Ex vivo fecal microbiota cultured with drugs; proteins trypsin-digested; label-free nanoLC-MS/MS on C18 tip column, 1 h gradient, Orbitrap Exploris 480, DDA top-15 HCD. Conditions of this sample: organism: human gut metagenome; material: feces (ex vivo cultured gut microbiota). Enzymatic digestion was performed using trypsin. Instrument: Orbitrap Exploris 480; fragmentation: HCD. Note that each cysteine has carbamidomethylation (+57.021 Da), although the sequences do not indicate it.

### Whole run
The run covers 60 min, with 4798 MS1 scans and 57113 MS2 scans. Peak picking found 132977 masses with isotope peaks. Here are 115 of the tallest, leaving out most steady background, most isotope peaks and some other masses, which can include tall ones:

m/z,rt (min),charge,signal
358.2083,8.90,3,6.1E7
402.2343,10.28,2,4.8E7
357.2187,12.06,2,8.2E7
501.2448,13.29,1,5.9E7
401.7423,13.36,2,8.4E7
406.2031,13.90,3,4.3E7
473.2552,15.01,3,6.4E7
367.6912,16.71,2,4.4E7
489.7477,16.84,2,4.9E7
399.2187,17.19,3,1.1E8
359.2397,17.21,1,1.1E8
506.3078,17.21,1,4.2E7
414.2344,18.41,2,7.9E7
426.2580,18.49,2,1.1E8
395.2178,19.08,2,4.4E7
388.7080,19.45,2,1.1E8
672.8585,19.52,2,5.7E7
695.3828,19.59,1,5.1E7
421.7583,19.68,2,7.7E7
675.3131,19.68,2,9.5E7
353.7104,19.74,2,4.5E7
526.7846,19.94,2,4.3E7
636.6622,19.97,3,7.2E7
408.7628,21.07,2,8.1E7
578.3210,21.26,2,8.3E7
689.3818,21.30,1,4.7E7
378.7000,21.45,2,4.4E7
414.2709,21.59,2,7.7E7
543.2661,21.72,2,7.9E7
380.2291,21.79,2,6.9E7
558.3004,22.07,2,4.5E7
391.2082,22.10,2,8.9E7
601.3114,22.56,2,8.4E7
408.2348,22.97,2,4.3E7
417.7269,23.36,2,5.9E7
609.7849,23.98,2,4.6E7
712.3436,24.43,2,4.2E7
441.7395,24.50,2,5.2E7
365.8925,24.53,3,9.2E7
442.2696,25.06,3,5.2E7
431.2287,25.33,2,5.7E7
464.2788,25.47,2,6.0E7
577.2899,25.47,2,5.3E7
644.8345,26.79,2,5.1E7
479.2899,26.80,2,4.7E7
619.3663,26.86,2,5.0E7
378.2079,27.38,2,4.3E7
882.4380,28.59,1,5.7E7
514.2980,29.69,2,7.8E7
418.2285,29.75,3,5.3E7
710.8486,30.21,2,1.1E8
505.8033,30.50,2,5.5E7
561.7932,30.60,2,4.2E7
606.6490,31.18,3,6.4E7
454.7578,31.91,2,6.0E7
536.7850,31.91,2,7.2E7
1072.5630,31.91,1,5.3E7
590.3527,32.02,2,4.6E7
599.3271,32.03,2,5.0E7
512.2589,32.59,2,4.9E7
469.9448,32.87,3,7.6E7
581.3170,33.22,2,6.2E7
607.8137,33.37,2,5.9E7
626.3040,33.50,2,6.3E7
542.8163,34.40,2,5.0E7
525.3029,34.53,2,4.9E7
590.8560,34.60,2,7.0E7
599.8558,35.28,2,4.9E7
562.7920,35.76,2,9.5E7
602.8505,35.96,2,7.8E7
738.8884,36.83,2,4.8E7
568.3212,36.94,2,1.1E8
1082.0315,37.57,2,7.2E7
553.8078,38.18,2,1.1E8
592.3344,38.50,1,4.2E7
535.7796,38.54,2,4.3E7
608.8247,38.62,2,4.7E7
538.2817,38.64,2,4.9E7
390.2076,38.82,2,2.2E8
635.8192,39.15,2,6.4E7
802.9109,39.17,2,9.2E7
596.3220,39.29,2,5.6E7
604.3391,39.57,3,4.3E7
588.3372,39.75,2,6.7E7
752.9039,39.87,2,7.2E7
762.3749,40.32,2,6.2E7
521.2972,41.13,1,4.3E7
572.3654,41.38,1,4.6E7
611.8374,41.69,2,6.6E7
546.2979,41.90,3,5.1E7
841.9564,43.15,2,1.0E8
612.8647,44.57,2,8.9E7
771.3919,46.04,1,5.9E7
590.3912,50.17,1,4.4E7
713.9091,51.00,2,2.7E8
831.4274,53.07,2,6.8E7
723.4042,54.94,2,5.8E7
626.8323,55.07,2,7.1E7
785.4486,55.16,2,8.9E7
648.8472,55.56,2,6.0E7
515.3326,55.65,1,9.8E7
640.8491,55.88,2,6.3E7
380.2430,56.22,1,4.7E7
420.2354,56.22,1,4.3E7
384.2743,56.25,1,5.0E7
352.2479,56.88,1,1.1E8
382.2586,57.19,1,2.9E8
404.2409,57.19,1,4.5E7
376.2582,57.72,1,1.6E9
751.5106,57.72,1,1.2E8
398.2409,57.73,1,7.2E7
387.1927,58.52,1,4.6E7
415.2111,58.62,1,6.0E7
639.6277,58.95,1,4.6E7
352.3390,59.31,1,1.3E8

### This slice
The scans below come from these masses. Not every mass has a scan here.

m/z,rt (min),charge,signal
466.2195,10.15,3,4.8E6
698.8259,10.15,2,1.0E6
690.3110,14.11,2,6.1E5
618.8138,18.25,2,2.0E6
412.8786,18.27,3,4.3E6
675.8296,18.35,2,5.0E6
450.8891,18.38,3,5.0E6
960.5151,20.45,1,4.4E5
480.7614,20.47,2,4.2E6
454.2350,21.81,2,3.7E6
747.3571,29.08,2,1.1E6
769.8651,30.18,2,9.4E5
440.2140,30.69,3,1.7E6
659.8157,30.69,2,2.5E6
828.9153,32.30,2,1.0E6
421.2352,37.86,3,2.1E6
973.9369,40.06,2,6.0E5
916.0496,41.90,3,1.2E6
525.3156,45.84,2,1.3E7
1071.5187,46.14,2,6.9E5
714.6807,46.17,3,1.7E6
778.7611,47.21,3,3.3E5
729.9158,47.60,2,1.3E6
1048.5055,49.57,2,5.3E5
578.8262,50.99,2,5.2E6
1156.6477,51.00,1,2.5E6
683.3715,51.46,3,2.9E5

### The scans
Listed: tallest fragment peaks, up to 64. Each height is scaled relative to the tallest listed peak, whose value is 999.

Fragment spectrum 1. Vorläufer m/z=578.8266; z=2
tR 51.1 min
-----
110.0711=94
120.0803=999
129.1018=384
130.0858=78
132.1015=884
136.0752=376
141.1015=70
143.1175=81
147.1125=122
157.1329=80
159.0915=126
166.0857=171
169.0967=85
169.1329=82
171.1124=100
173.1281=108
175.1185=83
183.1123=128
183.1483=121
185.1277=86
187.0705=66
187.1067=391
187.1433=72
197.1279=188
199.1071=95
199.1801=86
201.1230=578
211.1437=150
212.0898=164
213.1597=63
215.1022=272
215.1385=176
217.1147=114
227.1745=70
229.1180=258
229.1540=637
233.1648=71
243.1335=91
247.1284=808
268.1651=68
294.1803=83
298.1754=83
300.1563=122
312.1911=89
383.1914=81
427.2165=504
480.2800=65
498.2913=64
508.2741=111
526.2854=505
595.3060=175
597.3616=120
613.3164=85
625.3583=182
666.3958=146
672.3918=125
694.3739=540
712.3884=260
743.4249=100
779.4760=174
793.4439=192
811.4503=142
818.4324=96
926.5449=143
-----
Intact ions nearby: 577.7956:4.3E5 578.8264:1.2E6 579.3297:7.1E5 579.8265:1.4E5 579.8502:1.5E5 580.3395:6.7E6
Fragment assignments: 132.1015 y1 +L | 247.1284 y2 +D | 197.1279 b2 +VP | 298.1754 b3 +T | 526.2854 b5 +LD | 625.3583 b6 +V | 712.3884 b7 +S | 811.4503 b8 +V | 229.1180 y2-H2O | 508.2741 b5-H2O | 694.3739 b7-H2O | 793.4439 b8-H2O | 169.1329 a2 | 498.2913 a5 | 597.3616 a6 | 294.1803 int(PTL-H2O) | 312.1911 int(PTL) | 427.2165 int(PTLD) | 613.3164 int(PTLDVS)
Sequence: VPTLDVSVVDL
Confidence: 0.99

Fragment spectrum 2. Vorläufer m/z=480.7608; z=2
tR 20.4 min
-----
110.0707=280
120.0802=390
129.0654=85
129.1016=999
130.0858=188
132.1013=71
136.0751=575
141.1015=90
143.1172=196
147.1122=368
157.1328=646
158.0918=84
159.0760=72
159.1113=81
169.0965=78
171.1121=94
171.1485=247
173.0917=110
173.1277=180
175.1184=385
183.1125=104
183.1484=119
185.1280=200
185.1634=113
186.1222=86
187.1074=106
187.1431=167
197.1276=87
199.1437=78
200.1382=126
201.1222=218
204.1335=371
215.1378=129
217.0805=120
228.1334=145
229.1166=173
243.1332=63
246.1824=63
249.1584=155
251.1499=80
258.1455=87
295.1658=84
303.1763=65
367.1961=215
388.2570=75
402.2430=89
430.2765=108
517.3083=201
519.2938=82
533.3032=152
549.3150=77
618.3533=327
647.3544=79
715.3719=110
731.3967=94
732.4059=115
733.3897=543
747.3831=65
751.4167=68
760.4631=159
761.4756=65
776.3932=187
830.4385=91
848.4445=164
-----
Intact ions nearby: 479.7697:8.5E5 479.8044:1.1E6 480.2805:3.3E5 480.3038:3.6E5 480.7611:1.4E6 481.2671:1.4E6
Fragment assignments: 175.1184 y1 +R | 430.2765 y4 +AAL | 517.3083 y5 +S | 618.3533 y6 +T | 733.3897 y7 +D | 367.1961 y7^2 | 228.1334 b3 +GGL | 158.0918 y1-NH3 | 715.3719 y7-H2O | 200.1382 a3
Sequence: GGLDTSAALR
Confidence: 0.99

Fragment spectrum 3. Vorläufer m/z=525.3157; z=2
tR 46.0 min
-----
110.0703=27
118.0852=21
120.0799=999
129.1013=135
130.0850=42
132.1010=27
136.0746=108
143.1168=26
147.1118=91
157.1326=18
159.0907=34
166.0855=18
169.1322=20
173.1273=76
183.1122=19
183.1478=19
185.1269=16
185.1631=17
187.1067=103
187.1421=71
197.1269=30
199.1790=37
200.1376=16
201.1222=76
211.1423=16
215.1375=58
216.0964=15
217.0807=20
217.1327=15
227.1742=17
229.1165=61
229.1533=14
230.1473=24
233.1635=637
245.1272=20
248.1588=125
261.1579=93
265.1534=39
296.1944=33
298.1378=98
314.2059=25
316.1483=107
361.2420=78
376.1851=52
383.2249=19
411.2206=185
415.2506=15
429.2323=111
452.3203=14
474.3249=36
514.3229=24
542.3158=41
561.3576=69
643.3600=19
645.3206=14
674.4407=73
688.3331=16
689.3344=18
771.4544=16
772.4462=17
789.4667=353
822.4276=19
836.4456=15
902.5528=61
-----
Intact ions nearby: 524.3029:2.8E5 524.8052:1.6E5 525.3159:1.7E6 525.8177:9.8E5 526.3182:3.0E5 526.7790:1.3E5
Fragment assignments: 147.1118 y1 +K | 248.1588 y2 +T | 361.2420 y3 +I | 474.3249 y4 +L | 561.3576 y5 +S | 674.4407 y6 +L | 789.4667 y7 +D | 902.5528 y8 +I | 261.1579 b2 +FI | 376.1851 b3 +D | 129.1013 y1-H2O | 130.0850 y1-NH3 | 230.1473 y2-H2O | 229.1533 y4-NH3^2 | 771.4544 y7-H2O | 772.4462 y7-NH3 | 233.1635 a2 | 173.1273 int(LS-CO) | 183.1122 int(LS-H2O) | 187.1421 int(IT-CO) | 197.1269 int(IT-H2O) | 199.1790 int(LI-CO) | 201.1222 int(LS) | 215.1375 int(IT) | 227.1742 int(LI) | 229.1165 int(ID) | 296.1944 int(LSL-H2O) | 298.1378 int(DLS-H2O) | 314.2059 int(LSL) | 316.1483 int(DLS) | 415.2506 int(SLIT) | 429.2323 int(IDLS) | 120.0799 immonium F
Sequence: FIDLSLITK
Confidence: 0.99

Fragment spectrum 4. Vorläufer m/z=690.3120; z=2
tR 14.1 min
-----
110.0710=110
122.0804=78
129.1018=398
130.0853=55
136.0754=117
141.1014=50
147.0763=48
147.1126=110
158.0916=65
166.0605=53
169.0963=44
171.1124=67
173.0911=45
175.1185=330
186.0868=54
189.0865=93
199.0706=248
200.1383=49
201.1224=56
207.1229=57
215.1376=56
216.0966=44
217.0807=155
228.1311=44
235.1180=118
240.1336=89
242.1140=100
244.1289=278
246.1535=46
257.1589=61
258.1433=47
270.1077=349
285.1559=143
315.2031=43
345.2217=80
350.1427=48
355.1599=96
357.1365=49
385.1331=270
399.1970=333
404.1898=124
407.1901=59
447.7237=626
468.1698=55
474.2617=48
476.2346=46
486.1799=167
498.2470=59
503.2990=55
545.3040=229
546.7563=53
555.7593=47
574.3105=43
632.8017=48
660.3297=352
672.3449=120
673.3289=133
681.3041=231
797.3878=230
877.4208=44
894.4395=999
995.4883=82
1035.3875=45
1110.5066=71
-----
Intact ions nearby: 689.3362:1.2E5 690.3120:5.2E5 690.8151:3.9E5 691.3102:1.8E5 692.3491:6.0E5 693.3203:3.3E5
Fragment assignments: 175.1185 y1 +R | 246.1535 y2 +A | 345.2217 y3 +V | 474.2617 y4 +E | 545.3040 y5 +A | 660.3297 y6 +D | 797.3878 y7 +H | 399.1970 y7^2 | 894.4395 y8 +P | 447.7237 y8^2 | 995.4883 y9 +T | 498.2470 y9^2 | 1110.5066 y10 +D | 555.7593 y10^2 | 199.0706 b2 +TN(-17.03) | 270.1077 b3 +A | 385.1331 b4 +D | 486.1799 b5 +T | 1035.3875 b10 | 158.0916 y1-NH3 | 877.4208 y8-NH3 | 546.7563 y10-H2O^2 | 468.1698 b5-H2O | 242.1140 a3 | 357.1365 a4 | 681.3041 precursor-H2O^2 | 171.1124 int(VA) | 189.0865 int(DT-CO) | 207.1229 int(PH-CO) | 217.0807 int(DT) | 235.1180 int(PH) | 350.1427 int(PHD) | 110.0710 immonium H
Sequence: TN(-17.03)ADTPHDAEVAR
Confidence: 0.70

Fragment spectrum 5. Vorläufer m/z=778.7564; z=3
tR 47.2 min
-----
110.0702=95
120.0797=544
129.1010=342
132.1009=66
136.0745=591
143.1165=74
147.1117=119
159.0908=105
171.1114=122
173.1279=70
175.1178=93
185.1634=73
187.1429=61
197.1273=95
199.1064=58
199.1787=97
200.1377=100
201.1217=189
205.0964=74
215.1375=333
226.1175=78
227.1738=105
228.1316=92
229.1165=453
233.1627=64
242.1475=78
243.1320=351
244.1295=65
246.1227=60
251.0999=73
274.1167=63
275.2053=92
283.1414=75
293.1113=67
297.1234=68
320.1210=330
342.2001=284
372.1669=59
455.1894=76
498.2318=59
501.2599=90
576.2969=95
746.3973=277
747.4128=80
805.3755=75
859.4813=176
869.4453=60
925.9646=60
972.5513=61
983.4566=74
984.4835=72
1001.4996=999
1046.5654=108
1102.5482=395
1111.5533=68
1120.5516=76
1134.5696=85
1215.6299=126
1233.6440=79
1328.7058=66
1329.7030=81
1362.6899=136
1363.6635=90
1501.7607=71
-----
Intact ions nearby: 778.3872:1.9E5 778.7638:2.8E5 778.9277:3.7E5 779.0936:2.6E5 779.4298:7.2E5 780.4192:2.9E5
Fragment assignments: 147.1117 y1 +K | 275.2053 y2 +K | 576.2969 y5 +GED | 746.3973 y7 +GL | 859.4813 y8 +L | 1329.7030 y12 | 1501.7607 y14 +GD | 869.4453 y16^2 +HV | 1046.5654 y20^2 | 243.1320 b2 +IE | 1134.5696 b11 | 1233.6440 b12 +V | 1362.6899 b13 +E | 129.1010 y1-H2O | 501.2599 y4-H2O | 1215.6299 b12-H2O | 215.1375 a2 | 228.1316 int(GLG) | 242.1475 int(AGI) | 342.2001 int(VEI) | 110.0702 immonium H
Sequence: IEAGIIHVGDEVEILGLGEDKK
Confidence: 0.99

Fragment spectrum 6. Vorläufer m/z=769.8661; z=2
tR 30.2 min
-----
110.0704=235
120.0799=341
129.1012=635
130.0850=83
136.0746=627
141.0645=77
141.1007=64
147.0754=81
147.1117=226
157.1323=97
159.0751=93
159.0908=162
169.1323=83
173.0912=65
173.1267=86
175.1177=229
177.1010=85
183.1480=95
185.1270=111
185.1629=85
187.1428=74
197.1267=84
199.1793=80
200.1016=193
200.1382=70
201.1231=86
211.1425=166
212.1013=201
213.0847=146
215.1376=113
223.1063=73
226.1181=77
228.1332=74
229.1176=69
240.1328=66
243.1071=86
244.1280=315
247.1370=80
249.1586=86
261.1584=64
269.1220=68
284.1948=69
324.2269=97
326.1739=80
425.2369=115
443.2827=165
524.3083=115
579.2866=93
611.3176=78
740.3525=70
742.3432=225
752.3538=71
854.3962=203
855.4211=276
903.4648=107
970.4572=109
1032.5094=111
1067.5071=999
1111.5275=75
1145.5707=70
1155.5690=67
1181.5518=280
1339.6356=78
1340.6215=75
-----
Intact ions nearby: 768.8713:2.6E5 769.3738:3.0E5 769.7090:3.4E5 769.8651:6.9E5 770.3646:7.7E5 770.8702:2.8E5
Fragment assignments: 175.1177 y1 +R | 579.2866 y4 +FQE | 742.3432 y5 +Y | 855.4211 y6 +I | 970.4572 y7 +D | 1067.5071 y8 +P | 1181.5518 y9 +N | 159.0751 b2 +GT | 141.0645 b2-H2O | 212.1013 b3-H2O | 120.0799 immonium F | 136.0746 immonium Y
Sequence: GTAQNPDIYFQER
Confidence: 0.99

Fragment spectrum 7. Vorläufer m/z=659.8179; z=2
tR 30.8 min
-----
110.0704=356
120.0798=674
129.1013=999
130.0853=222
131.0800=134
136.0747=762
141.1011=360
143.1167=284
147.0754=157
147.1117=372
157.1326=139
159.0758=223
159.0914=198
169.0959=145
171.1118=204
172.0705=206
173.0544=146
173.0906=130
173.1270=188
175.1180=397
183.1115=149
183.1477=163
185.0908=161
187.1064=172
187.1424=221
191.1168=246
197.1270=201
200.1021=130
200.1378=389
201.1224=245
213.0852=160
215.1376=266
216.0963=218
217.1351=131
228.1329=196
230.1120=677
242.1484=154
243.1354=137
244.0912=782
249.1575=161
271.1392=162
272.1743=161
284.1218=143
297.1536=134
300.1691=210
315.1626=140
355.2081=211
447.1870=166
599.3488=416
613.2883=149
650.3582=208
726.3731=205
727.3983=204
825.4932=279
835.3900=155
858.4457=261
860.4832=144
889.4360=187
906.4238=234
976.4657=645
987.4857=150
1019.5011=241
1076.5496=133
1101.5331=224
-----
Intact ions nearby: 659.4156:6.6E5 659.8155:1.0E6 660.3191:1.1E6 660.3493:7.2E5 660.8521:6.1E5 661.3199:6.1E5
Fragment assignments: 147.1117 y1 +K | 355.2081 y3 +HA | 613.2883 y5 +EE | 726.3731 y6 +I | 889.4360 y7 +Y | 976.4657 y8 +S | 173.0544 b2 +GD | 244.0912 b3 +A | 129.1013 y1-H2O | 130.0853 y1-NH3 | 200.1378 y2-H2O | 201.1224 y2-NH3 | 216.0963 a3 | 110.0704 immonium H | 136.0747 immonium Y
Sequence: GDAVSYIEEHAK
Confidence: 0.99

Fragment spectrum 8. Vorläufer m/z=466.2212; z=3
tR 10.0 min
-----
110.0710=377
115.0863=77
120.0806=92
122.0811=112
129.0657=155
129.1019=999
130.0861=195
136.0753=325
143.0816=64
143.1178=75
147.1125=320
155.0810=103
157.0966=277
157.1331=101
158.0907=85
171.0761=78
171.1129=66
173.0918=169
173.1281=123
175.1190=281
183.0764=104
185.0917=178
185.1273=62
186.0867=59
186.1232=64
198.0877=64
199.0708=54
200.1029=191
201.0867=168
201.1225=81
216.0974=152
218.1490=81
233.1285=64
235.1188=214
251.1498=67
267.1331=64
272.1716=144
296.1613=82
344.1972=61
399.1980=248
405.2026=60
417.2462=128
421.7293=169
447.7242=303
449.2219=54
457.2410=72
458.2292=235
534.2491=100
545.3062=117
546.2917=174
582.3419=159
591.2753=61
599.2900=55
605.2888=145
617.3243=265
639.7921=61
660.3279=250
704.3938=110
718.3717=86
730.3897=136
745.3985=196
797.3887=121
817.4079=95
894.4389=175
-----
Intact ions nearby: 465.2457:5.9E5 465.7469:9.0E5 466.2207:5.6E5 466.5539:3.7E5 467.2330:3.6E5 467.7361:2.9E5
Fragment assignments: 175.1190 y1 +R | 545.3062 y5 | 660.3279 y6 +D | 797.3887 y7 +H | 399.1980 y7^2 | 894.4389 y8 +P | 447.7242 y8^2 | 591.2753 y11^2 +ADT | 216.0974 b2 +TN | 158.0907 y1-NH3 | 457.2410 y4-NH3 | 639.7921 y12-NH3^2 | 198.0877 b2-H2O | 199.0708 b2-NH3 | 110.0710 immonium H
Sequence: TNADTPHDAEVAR
Confidence: 0.99

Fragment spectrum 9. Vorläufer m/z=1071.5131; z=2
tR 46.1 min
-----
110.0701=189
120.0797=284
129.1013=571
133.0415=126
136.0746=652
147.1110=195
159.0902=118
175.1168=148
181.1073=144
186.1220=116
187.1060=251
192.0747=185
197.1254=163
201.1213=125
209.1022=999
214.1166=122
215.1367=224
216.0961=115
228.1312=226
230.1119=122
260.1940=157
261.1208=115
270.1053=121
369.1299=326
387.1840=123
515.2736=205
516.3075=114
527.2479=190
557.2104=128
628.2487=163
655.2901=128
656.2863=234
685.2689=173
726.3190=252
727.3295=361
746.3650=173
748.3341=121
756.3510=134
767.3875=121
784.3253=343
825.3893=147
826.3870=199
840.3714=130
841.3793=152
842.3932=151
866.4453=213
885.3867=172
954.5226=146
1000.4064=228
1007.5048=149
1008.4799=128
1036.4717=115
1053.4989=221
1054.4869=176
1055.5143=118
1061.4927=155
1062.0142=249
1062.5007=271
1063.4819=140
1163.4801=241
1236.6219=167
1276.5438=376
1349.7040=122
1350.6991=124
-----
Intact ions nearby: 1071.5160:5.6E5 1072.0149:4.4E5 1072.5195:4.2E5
Fragment assignments: 866.4453 y8 | 209.1022 b2 +AH | 369.1299 b3 +C | 557.2104 b5 +ST | 628.2487 b6 +A | 685.2689 b7 +G | 784.3253 b8 +V | 885.3867 b9 +T | 1000.4064 b10 +D | 1163.4801 b11 +Y | 1276.5438 b12 +I | 181.1073 a2 | 1062.5007 precursor-H2O^2 | 228.1312 int(AGV) | 230.1119 int(TAG) | 387.1840 int(DTAV) | 110.0701 immonium H | 133.0415 immonium C(cam) | 136.0746 immonium Y
Sequence: AHCSTAGVTDYIKDTAVGYL
Confidence: 0.99

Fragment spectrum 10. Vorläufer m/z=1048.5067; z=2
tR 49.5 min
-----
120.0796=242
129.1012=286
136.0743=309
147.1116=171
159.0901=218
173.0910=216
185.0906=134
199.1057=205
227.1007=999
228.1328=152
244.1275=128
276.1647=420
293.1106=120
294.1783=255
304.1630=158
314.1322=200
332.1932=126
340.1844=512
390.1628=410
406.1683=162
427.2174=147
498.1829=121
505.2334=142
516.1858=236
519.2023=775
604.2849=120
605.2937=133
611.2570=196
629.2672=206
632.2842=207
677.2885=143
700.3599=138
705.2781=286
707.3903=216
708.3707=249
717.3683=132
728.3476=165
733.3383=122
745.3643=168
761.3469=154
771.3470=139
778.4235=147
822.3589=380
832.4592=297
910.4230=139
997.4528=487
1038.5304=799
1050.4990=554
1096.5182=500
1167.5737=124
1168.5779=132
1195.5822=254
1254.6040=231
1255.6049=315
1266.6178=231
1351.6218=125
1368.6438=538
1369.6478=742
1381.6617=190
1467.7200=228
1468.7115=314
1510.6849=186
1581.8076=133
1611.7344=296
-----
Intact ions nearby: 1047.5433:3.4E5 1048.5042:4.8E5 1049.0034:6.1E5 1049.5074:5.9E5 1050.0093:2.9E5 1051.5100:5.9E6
Fragment assignments: 147.1116 y1 +K | 294.1783 y2 +F | 707.3903 y6 | 778.4235 y7 +A | 1038.5304 y9 +PY | 1167.5737 y10 +E | 1254.6040 y11 +S | 1368.6438 y12 +N | 1467.7200 y13 +V | 516.1858 b5 | 629.2672 b6 +L | 728.3476 b7 +V | 129.1012 y1-H2O | 1351.6218 y12-NH3 | 498.1829 b5-H2O | 611.2570 b6-H2O | 314.1322 int(SPE) | 340.1844 int(PEL) | 390.1628 int(EPY) | 427.2174 int(SPEL) | 120.0796 immonium F | 136.0743 immonium Y | 159.0901 immonium W | 1168.5779 y10 iso1 | 1255.6049 y11 iso1 | 1369.6478 y12 iso1 | 1468.7115 y13 iso1
Sequence: SDSPELVNSEPYAGGWIFK
Confidence: 0.99

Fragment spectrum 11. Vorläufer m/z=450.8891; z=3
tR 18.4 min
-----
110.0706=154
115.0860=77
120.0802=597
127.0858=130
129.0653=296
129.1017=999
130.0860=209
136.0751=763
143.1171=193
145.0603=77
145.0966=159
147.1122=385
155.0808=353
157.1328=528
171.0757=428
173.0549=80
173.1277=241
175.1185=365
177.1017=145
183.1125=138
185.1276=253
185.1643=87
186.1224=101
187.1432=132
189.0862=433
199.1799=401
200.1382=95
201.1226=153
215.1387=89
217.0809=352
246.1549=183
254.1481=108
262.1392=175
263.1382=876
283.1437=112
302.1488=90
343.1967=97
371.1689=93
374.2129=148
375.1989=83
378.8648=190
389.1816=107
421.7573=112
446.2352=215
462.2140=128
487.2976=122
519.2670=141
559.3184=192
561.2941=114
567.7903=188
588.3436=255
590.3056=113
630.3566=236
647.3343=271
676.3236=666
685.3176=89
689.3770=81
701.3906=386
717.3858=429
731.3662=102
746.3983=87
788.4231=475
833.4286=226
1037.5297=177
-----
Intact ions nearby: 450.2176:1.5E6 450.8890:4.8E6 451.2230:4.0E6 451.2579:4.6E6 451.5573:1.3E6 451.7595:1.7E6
Fragment assignments: 147.1122 y1 +K | 262.1392 y2 +D | 462.2140 y4 +AE | 590.3056 y5 +K | 647.3343 y6 +G | 746.3983 y7 +V | 833.4286 y8 +S | 1037.5297 y10 +GF | 519.2670 y10^2 | 567.7903 y11^2 +P | 378.8648 y11^3 | 217.0809 b2 +TD | 129.1017 y1-H2O | 130.0860 y1-NH3 | 189.0862 a2 | 302.1488 int(PGF) | 389.1816 int(PGFS) | 120.0802 immonium F
Sequence: TDPGFSVGKAEDK
Confidence: 0.99

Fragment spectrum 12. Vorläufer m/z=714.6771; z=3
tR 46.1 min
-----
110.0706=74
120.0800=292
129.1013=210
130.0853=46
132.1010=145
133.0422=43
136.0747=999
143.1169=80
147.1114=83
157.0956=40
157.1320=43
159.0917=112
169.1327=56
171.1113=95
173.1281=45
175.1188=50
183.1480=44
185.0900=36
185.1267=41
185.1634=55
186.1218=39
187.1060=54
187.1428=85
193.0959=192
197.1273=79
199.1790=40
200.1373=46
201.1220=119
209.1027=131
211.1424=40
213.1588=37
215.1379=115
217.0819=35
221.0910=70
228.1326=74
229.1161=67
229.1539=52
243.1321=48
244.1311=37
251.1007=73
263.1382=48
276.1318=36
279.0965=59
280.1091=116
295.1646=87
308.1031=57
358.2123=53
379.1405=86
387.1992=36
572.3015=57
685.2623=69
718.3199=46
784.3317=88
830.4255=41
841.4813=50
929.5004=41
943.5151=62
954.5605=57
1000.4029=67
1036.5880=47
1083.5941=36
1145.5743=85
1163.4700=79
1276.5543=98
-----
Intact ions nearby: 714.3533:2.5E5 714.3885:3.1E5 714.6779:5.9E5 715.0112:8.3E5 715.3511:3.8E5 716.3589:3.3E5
Same neutral mass as scan 9, in a different charge state and at about the same time. The peaks in common include that scan's b2, b7, b8, b10, b11 and b12.
Fragment assignments: 132.1010 y1 +L | 295.1646 y2 +Y | 209.1027 b2 +AH | 685.2623 b7 | 784.3317 b8 +V | 1000.4029 b10 +TD | 1163.4700 b11 +Y | 1276.5543 b12 +I | 228.1326 int(AGV) | 110.0706 immonium H | 133.0422 immonium C(cam) | 136.0747 immonium Y
Sequence: AHCSTAGVTDYIKDTAVGYL
Confidence: 0.90

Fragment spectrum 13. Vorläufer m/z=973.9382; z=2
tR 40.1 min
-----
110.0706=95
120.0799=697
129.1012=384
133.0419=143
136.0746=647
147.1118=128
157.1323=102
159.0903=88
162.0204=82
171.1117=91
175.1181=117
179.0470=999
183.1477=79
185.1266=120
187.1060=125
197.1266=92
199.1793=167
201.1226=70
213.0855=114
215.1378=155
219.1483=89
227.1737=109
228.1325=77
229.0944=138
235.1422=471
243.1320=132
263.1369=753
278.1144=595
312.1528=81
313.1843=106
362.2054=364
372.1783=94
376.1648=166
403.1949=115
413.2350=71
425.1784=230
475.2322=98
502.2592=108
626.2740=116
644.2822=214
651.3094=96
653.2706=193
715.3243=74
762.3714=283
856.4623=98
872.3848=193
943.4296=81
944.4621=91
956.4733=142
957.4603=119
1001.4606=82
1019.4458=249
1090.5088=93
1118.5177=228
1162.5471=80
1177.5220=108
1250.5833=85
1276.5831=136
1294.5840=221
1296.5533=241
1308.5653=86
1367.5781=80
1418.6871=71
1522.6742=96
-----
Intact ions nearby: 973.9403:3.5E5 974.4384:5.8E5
Fragment assignments: 179.0470 y1 +C | 278.1144 y2 +V | 425.1784 y3 +F | 653.2706 y5 +PM | 1296.5533 y11 | 1367.5781 y12 +A | 263.1369 b2 +YV | 362.2054 b3 +V | 651.3094 b6 +MSA | 1294.5840 b12 | 1522.6742 b14 +PM | 475.2322 b4-H2O | 1276.5831 b12-H2O | 235.1422 a2 | 313.1843 int(PSK) | 376.1648 int(PMF) | 644.2822 int(PSKDDT) | 120.0799 immonium F | 133.0419 immonium C(cam) | 136.0746 immonium Y
Sequence: YVVMSAPSKDDTPMFVC
Confidence: 0.99

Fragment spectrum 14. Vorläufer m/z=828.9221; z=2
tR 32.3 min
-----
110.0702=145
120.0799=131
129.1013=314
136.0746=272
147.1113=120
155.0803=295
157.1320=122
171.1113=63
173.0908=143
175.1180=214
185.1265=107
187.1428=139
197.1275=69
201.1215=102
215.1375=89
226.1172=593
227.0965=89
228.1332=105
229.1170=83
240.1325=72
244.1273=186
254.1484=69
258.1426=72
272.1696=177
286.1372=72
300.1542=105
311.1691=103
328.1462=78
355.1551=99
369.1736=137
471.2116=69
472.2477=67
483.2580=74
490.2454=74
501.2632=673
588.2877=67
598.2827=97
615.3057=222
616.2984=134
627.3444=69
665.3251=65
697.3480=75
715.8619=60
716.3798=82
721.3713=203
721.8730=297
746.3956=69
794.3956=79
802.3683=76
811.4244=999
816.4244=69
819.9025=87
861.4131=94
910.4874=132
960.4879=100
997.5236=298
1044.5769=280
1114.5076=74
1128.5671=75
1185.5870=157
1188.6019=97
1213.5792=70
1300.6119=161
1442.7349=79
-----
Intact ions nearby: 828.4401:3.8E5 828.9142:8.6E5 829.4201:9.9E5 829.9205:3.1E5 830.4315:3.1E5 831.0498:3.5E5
Fragment assignments: 147.1113 y1 +K | 501.2632 y5 | 615.3057 y6 +N | 811.4244 y8 +PV | 910.4874 y9 +V | 997.5236 y10 +S | 1128.5671 y11 +M | 1185.5870 y12 +G | 1300.6119 y13 +D | 173.0908 b2 +AT | 244.1273 b3 +A | 129.1013 y1-H2O | 258.1426 y2-H2O | 483.2580 y5-H2O | 598.2827 y6-NH3 | 697.3480 y7-NH3 | 794.3956 y8-NH3 | 155.0803 b2-H2O | 226.1172 b3-H2O | 819.9025 precursor-H2O^2 | 157.1320 int(AL-CO) | 185.1265 int(AL) | 197.1275 int(VP) | 201.1215 int(LD-CO) | 229.1170 int(LD) | 286.1372 int(LDG) | 300.1542 int(ALD) | 311.1691 int(PVN)
Sequence: ATALDGMSVPVNPGAEK
Confidence: 0.99

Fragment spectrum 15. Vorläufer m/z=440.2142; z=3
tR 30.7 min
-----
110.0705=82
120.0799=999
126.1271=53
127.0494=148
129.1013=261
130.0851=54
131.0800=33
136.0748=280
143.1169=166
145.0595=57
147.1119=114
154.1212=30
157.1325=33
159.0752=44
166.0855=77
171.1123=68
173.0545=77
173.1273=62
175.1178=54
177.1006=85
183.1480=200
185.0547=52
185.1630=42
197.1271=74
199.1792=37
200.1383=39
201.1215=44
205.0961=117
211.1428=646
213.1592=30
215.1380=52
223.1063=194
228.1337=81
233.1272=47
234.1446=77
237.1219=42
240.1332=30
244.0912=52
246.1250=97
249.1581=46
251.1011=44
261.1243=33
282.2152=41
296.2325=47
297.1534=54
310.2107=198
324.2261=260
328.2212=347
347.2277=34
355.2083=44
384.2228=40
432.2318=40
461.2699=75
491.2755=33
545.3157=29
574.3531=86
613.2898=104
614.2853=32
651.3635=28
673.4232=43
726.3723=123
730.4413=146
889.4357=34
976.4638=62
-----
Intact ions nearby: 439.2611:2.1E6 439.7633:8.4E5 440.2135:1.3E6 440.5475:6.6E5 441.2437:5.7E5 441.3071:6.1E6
Same neutral mass as scan 7, at another charge and at about the same time. The peaks in common include that scan's b2, b3, y1, y3, y5, y6, y7 and y8.
Fragment assignments: 147.1119 y1 +K | 355.2083 y3 +HA | 613.2898 y5 +EE | 726.3723 y6 +I | 889.4357 y7 +Y | 976.4638 y8 +S | 173.0545 b2 +GD | 244.0912 b3 +A | 129.1013 y1-H2O | 130.0851 y1-NH3 | 200.1383 y2-H2O | 201.1215 y2-NH3 | 145.0595 a2 | 110.0705 immonium H | 136.0748 immonium Y
Sequence: GDAVSYIEEHAK
Confidence: 0.99

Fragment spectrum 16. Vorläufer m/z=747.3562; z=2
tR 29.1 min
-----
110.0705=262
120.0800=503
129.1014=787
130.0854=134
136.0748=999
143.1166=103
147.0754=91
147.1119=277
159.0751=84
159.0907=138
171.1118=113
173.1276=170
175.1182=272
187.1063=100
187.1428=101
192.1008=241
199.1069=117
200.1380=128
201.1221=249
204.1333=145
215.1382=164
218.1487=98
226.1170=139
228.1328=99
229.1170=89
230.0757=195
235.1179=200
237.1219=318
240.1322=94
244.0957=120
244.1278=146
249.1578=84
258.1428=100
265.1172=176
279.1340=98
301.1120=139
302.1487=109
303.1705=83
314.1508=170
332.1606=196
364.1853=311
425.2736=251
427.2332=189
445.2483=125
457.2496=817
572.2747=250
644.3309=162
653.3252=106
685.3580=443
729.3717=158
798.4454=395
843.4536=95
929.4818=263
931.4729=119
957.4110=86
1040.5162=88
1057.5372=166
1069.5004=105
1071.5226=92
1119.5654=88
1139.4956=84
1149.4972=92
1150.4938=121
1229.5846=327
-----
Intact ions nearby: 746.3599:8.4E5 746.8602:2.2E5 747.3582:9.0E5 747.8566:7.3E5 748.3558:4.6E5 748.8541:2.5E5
Fragment assignments: 175.1182 y1 +R | 457.2496 y4 +GPQ | 572.2747 y5 +D | 685.3580 y6 +L | 798.4454 y7 +I | 929.4818 y8 +M | 1057.5372 y9 +Q | 1229.5846 y11 +GD | 265.1172 b2 +YT | 1040.5162 y9-NH3 | 237.1219 a2 | 301.1120 int(GDQ) | 136.0748 immonium Y
Sequence: YTGDQMILDGPQR
Confidence: 0.99

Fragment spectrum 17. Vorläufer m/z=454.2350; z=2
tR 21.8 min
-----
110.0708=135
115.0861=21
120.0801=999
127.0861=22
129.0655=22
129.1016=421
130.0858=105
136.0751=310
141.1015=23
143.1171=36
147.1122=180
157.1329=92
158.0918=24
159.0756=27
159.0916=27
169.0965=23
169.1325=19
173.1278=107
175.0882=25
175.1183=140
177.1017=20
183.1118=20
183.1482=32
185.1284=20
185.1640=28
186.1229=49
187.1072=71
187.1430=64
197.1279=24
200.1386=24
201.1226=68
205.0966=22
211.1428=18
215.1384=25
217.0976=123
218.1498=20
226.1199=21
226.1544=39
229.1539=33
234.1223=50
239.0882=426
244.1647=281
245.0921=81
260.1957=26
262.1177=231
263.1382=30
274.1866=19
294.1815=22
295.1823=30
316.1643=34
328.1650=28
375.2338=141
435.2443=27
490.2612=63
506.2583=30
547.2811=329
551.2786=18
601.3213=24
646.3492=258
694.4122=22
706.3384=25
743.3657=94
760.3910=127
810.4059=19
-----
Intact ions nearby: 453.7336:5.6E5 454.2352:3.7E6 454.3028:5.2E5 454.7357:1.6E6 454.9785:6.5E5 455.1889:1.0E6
Fragment assignments: 175.1183 y1 +R | 274.1866 y2 +V | 375.2338 y3 +T | 490.2612 y4 +D | 547.2811 y5 +G | 646.3492 y6 +V | 760.3910 y7 +N | 262.1177 b2 +FN | 158.0918 y1-NH3 | 743.3657 y7-NH3 | 245.0921 b2-NH3 | 234.1223 a2 | 173.1278 int(TV-CO) | 183.1118 int(TV-H2O) | 201.1226 int(TV) | 120.0801 immonium F
Sequence: FNVGDTVR
Confidence: 0.99

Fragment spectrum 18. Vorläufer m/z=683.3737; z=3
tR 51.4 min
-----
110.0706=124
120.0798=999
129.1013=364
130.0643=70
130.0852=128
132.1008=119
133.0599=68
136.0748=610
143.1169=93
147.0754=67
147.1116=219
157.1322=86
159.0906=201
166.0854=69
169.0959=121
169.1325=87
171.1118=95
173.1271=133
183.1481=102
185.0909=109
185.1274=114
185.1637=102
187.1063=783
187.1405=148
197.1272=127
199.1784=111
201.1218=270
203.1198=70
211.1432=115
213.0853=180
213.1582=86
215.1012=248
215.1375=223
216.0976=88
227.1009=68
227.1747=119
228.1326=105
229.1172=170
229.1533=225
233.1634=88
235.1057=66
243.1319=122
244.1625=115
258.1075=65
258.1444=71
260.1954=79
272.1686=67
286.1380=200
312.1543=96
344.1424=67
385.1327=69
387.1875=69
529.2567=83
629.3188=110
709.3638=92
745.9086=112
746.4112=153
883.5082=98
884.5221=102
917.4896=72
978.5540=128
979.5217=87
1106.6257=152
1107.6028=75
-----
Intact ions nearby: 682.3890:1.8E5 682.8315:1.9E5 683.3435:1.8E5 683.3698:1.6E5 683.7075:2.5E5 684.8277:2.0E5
Fragment assignments: 147.1116 y1 +K | 260.1954 y2 +L | 187.1405 y3^2 +L | 978.5540 y8 | 745.9086 y13^2 | 917.4896 y16^2 +ETL | 215.1012 b2 +DV | 344.1424 b3 +E | 129.1013 y1-H2O | 130.0852 y1-NH3 | 187.1063 a2 | 286.1380 int(LGD) | 387.1875 int(TLGD) | 120.0798 immonium F | 746.4112 y13^2 iso1
Sequence: DVETLGDLVQFNKTDLLK
Confidence: 0.90

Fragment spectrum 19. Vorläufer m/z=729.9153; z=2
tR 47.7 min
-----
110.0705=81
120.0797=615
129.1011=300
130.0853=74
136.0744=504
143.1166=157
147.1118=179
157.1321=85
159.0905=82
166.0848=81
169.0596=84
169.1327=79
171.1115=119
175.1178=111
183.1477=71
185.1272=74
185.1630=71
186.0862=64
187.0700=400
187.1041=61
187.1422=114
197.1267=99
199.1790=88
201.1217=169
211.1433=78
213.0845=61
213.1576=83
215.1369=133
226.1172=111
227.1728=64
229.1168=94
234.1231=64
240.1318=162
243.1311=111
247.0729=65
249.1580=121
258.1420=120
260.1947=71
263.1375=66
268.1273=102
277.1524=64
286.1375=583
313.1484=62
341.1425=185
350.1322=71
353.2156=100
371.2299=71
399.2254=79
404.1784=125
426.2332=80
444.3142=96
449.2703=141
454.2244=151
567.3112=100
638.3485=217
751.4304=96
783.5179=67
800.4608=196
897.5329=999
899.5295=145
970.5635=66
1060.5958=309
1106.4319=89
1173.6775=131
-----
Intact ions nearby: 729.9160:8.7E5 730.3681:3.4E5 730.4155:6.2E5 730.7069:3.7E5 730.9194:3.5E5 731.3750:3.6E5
Fragment assignments: 147.1118 y1 +K | 260.1947 y2 +I | 444.3142 y4 +LA | 897.5329 y8 | 449.2703 y8^2 | 1060.5958 y9 +Y | 1173.6775 y10 +L | 187.0700 b2 +EG | 286.1375 b3 +V | 129.1011 y1-H2O | 130.0853 y1-NH3 | 169.0596 b2-H2O | 268.1273 b3-H2O | 258.1420 a3 | 157.1321 int(LA-CO) | 185.1272 int(LA) | 185.1630 int(VL-CO) | 199.1790 int(IL-CO) | 201.1217 int(DI-CO) | 213.1576 int(VL) | 226.1172 int(PQ) | 227.1728 int(IL) | 229.1168 int(DI) | 249.1580 int(LY-CO) | 277.1524 int(LY) | 341.1425 int(PQD) | 454.2244 int(PQDI) | 567.3112 int(PQDIL) | 638.3485 int(PQDILA) | 136.0744 immonium Y
Sequence: EGVLYPQDILAIK
Confidence: 0.99

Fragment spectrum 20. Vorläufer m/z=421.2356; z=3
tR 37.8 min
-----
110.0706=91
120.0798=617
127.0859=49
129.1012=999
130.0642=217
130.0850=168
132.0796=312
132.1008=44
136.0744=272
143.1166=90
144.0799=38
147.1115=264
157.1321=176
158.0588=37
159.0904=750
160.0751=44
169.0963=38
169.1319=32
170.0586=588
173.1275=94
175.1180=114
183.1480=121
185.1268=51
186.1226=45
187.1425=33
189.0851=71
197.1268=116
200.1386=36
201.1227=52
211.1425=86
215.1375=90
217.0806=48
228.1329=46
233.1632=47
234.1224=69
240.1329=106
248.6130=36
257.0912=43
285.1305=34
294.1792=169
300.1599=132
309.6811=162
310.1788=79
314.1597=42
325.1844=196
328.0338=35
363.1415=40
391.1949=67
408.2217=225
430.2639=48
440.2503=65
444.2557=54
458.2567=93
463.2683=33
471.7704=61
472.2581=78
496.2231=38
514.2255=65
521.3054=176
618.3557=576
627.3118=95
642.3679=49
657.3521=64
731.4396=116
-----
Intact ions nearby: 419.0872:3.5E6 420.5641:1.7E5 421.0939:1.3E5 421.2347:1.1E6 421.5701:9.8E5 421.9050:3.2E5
Fragment assignments: 147.1115 y1 +K | 294.1792 y2 +F | 408.2217 y3 +N | 521.3054 y4 +L | 618.3557 y5 +P | 309.6811 y5^2 | 731.4396 y6 +L | 129.1012 y1-H2O | 130.0850 y1-NH3 | 391.1949 y3-NH3 | 514.2255 b4-NH3 | 627.3118 b5-NH3 | 314.1597 b5-NH3^2 | 325.1844 int(PLN) | 458.2567 int(SEKL) | 120.0798 immonium F | 159.0904 immonium W
Sequence: WSEKLPLNFK
Confidence: 0.99

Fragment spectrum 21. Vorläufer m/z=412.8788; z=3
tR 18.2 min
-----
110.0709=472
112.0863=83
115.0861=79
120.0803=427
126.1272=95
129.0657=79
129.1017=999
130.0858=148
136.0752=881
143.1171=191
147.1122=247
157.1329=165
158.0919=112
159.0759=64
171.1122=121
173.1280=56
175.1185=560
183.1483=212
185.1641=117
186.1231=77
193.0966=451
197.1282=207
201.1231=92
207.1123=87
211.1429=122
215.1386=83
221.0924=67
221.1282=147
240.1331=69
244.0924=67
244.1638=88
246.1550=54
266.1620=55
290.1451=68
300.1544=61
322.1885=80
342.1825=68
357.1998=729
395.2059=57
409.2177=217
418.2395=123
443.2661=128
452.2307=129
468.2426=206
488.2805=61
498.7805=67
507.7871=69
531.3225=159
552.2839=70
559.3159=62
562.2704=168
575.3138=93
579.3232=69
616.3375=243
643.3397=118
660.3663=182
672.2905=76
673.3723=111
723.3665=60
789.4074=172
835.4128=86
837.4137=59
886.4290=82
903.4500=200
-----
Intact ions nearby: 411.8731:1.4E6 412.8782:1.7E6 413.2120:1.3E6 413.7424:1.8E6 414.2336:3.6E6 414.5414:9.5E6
Fragment assignments: 147.1122 y1 +K | 418.2395 y4 +AEA | 531.3225 y5 +L | 266.1620 y5^2 | 660.3663 y6 +E | 789.4074 y7 +E | 395.2059 y7^2 | 903.4500 y8 +N | 452.2307 y8^2 | 562.2704 y10^2 +GY | 171.1122 b2 +LG | 129.1017 y1-H2O | 130.0858 y1-NH3 | 201.1231 y2-NH3 | 643.3397 y6-NH3 | 886.4290 y8-NH3 | 143.1171 a2 | 136.0752 immonium Y
Sequence: LGYNEELAEAK
Confidence: 0.90

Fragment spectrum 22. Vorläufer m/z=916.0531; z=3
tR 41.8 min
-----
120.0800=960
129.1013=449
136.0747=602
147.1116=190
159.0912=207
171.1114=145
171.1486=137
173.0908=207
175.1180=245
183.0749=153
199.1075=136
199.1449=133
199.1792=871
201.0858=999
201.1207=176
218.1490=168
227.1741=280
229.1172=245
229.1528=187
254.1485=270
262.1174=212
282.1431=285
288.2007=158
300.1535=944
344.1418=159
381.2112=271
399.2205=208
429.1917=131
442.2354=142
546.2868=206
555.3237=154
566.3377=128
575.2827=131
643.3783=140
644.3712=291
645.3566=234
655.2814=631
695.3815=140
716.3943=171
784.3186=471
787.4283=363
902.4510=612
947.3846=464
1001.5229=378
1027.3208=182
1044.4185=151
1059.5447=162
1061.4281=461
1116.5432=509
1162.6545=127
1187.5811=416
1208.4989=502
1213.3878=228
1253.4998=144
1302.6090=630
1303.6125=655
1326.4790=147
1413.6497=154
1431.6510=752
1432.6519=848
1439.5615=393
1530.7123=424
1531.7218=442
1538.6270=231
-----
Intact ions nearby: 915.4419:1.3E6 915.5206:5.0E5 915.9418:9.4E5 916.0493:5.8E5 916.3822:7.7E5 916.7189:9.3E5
Fragment assignments: 147.1116 y1 +K | 218.1490 y2 +A | 381.2112 y3 +Y | 655.2814 y6 +GGC | 784.3186 y7 +E | 947.3846 y8 +Y | 1061.4281 y9 +N | 1208.4989 y10 +F | 227.1741 b2 +LI | 399.2205 b4 +GD | 1253.4998 b11 | 1439.5615 b13 +EG | 1538.6270 b14 +V | 129.1013 y1-H2O | 201.1207 y2-NH3 | 199.1792 a2 | 120.0800 immonium F | 136.0747 immonium Y | 159.0912 immonium W
Sequence: LIGDDEHGWDDEGVFNYEGGCYAK
Confidence: 0.99
Probable co-eluting peptide: EAVVEDADVDAAVEELR, 2+, precursor 915.44. Ions: 175.1180 y1 | 201.0858 b2 | 288.2007 y2 | 300.1535 b3 | 546.2868 y4 | 645.3566 y5 | 787.4283 y7 | 902.4510 y8 | 1001.5229 y9 | 1116.5432 y10 | 1187.5811 y11 | 1302.6090 y12 | 1431.6510 y13 | 1530.7123 y14

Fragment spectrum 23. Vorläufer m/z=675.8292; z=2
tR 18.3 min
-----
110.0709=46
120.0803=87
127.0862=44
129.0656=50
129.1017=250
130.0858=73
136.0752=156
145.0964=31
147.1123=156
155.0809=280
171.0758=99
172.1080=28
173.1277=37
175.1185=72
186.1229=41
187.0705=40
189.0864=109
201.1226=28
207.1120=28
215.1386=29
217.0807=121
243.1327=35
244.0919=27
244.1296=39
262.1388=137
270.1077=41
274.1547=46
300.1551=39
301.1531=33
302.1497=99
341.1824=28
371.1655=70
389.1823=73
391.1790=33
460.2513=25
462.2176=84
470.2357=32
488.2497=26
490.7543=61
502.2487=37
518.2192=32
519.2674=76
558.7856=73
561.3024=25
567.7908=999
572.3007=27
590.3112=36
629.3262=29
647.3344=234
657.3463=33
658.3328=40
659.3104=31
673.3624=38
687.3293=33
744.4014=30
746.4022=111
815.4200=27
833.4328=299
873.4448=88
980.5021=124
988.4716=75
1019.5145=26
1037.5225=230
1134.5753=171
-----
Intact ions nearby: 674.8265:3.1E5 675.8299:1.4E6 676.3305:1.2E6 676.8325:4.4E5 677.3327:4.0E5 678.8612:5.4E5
Same neutral mass as scan 11, in a different charge state and at about the same time. Shared peaks include scan 11's y4, y5, y6, y7, y8, y10, y10^2 and y11^2.
Fragment assignments: 147.1123 y1 +K | 262.1388 y2 +D | 391.1790 y3 +E | 462.2176 y4 +A | 590.3112 y5 +K | 647.3344 y6 +G | 746.4022 y7 +V | 833.4328 y8 +S | 980.5021 y9 +F | 490.7543 y9^2 | 1037.5225 y10 +G | 519.2674 y10^2 | 1134.5753 y11 +P | 567.7908 y11^2 | 217.0807 b2 +TD | 518.2192 b5 +PGF | 129.1017 y1-H2O | 130.0858 y1-NH3 | 244.1296 y2-H2O | 572.3007 y5-H2O | 629.3262 y6-H2O | 815.4200 y8-H2O | 1019.5145 y10-H2O | 558.7856 y11-H2O^2 | 189.0864 a2 | 127.0862 int(PG-CO) | 155.0809 int(PG) | 186.1229 int(GK) | 270.1077 int(DPG) | 302.1497 int(PGF) | 389.1823 int(PGFS) | 488.2497 int(PGFSV) | 120.0803 immonium F
Sequence: TDPGFSVGKAEDK
Confidence: 0.99

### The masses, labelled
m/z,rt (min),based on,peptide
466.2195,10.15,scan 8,TNADTPHDAEVAR
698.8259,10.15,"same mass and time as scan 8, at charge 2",TNADTPHDAEVAR
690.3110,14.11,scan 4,TN(-17.03)ADTPHDAEVAR (uncertain)
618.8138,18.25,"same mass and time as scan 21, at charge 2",LGYNEELAEAK
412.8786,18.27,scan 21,LGYNEELAEAK
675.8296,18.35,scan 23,TDPGFSVGKAEDK
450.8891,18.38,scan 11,TDPGFSVGKAEDK
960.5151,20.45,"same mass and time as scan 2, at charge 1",GGLDTSAALR
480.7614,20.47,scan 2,GGLDTSAALR
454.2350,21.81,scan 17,FNVGDTVR
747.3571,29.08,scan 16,YTGDQMILDGPQR
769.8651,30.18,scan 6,GTAQNPDIYFQER
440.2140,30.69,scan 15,GDAVSYIEEHAK
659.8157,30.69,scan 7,GDAVSYIEEHAK
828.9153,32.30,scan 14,ATALDGMSVPVNPGAEK
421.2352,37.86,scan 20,WSEKLPLNFK
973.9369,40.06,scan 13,YVVMSAPSKDDTPMFVC
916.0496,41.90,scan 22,LIGDDEHGWDDEGVFNYEGGCYAK
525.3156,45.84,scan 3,FIDLSLITK
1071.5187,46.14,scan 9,AHCSTAGVTDYIKDTAVGYL
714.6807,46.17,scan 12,AHCSTAGVTDYIKDTAVGYL
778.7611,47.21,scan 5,IEAGIIHVGDEVEILGLGEDKK
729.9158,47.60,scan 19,EGVLYPQDILAIK
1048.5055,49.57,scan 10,SDSPELVNSEPYAGGWIFK
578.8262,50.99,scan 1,VPTLDVSVVDL
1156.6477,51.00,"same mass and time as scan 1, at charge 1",VPTLDVSVVDL
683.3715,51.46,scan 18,DVETLGDLVQFNKTDLLK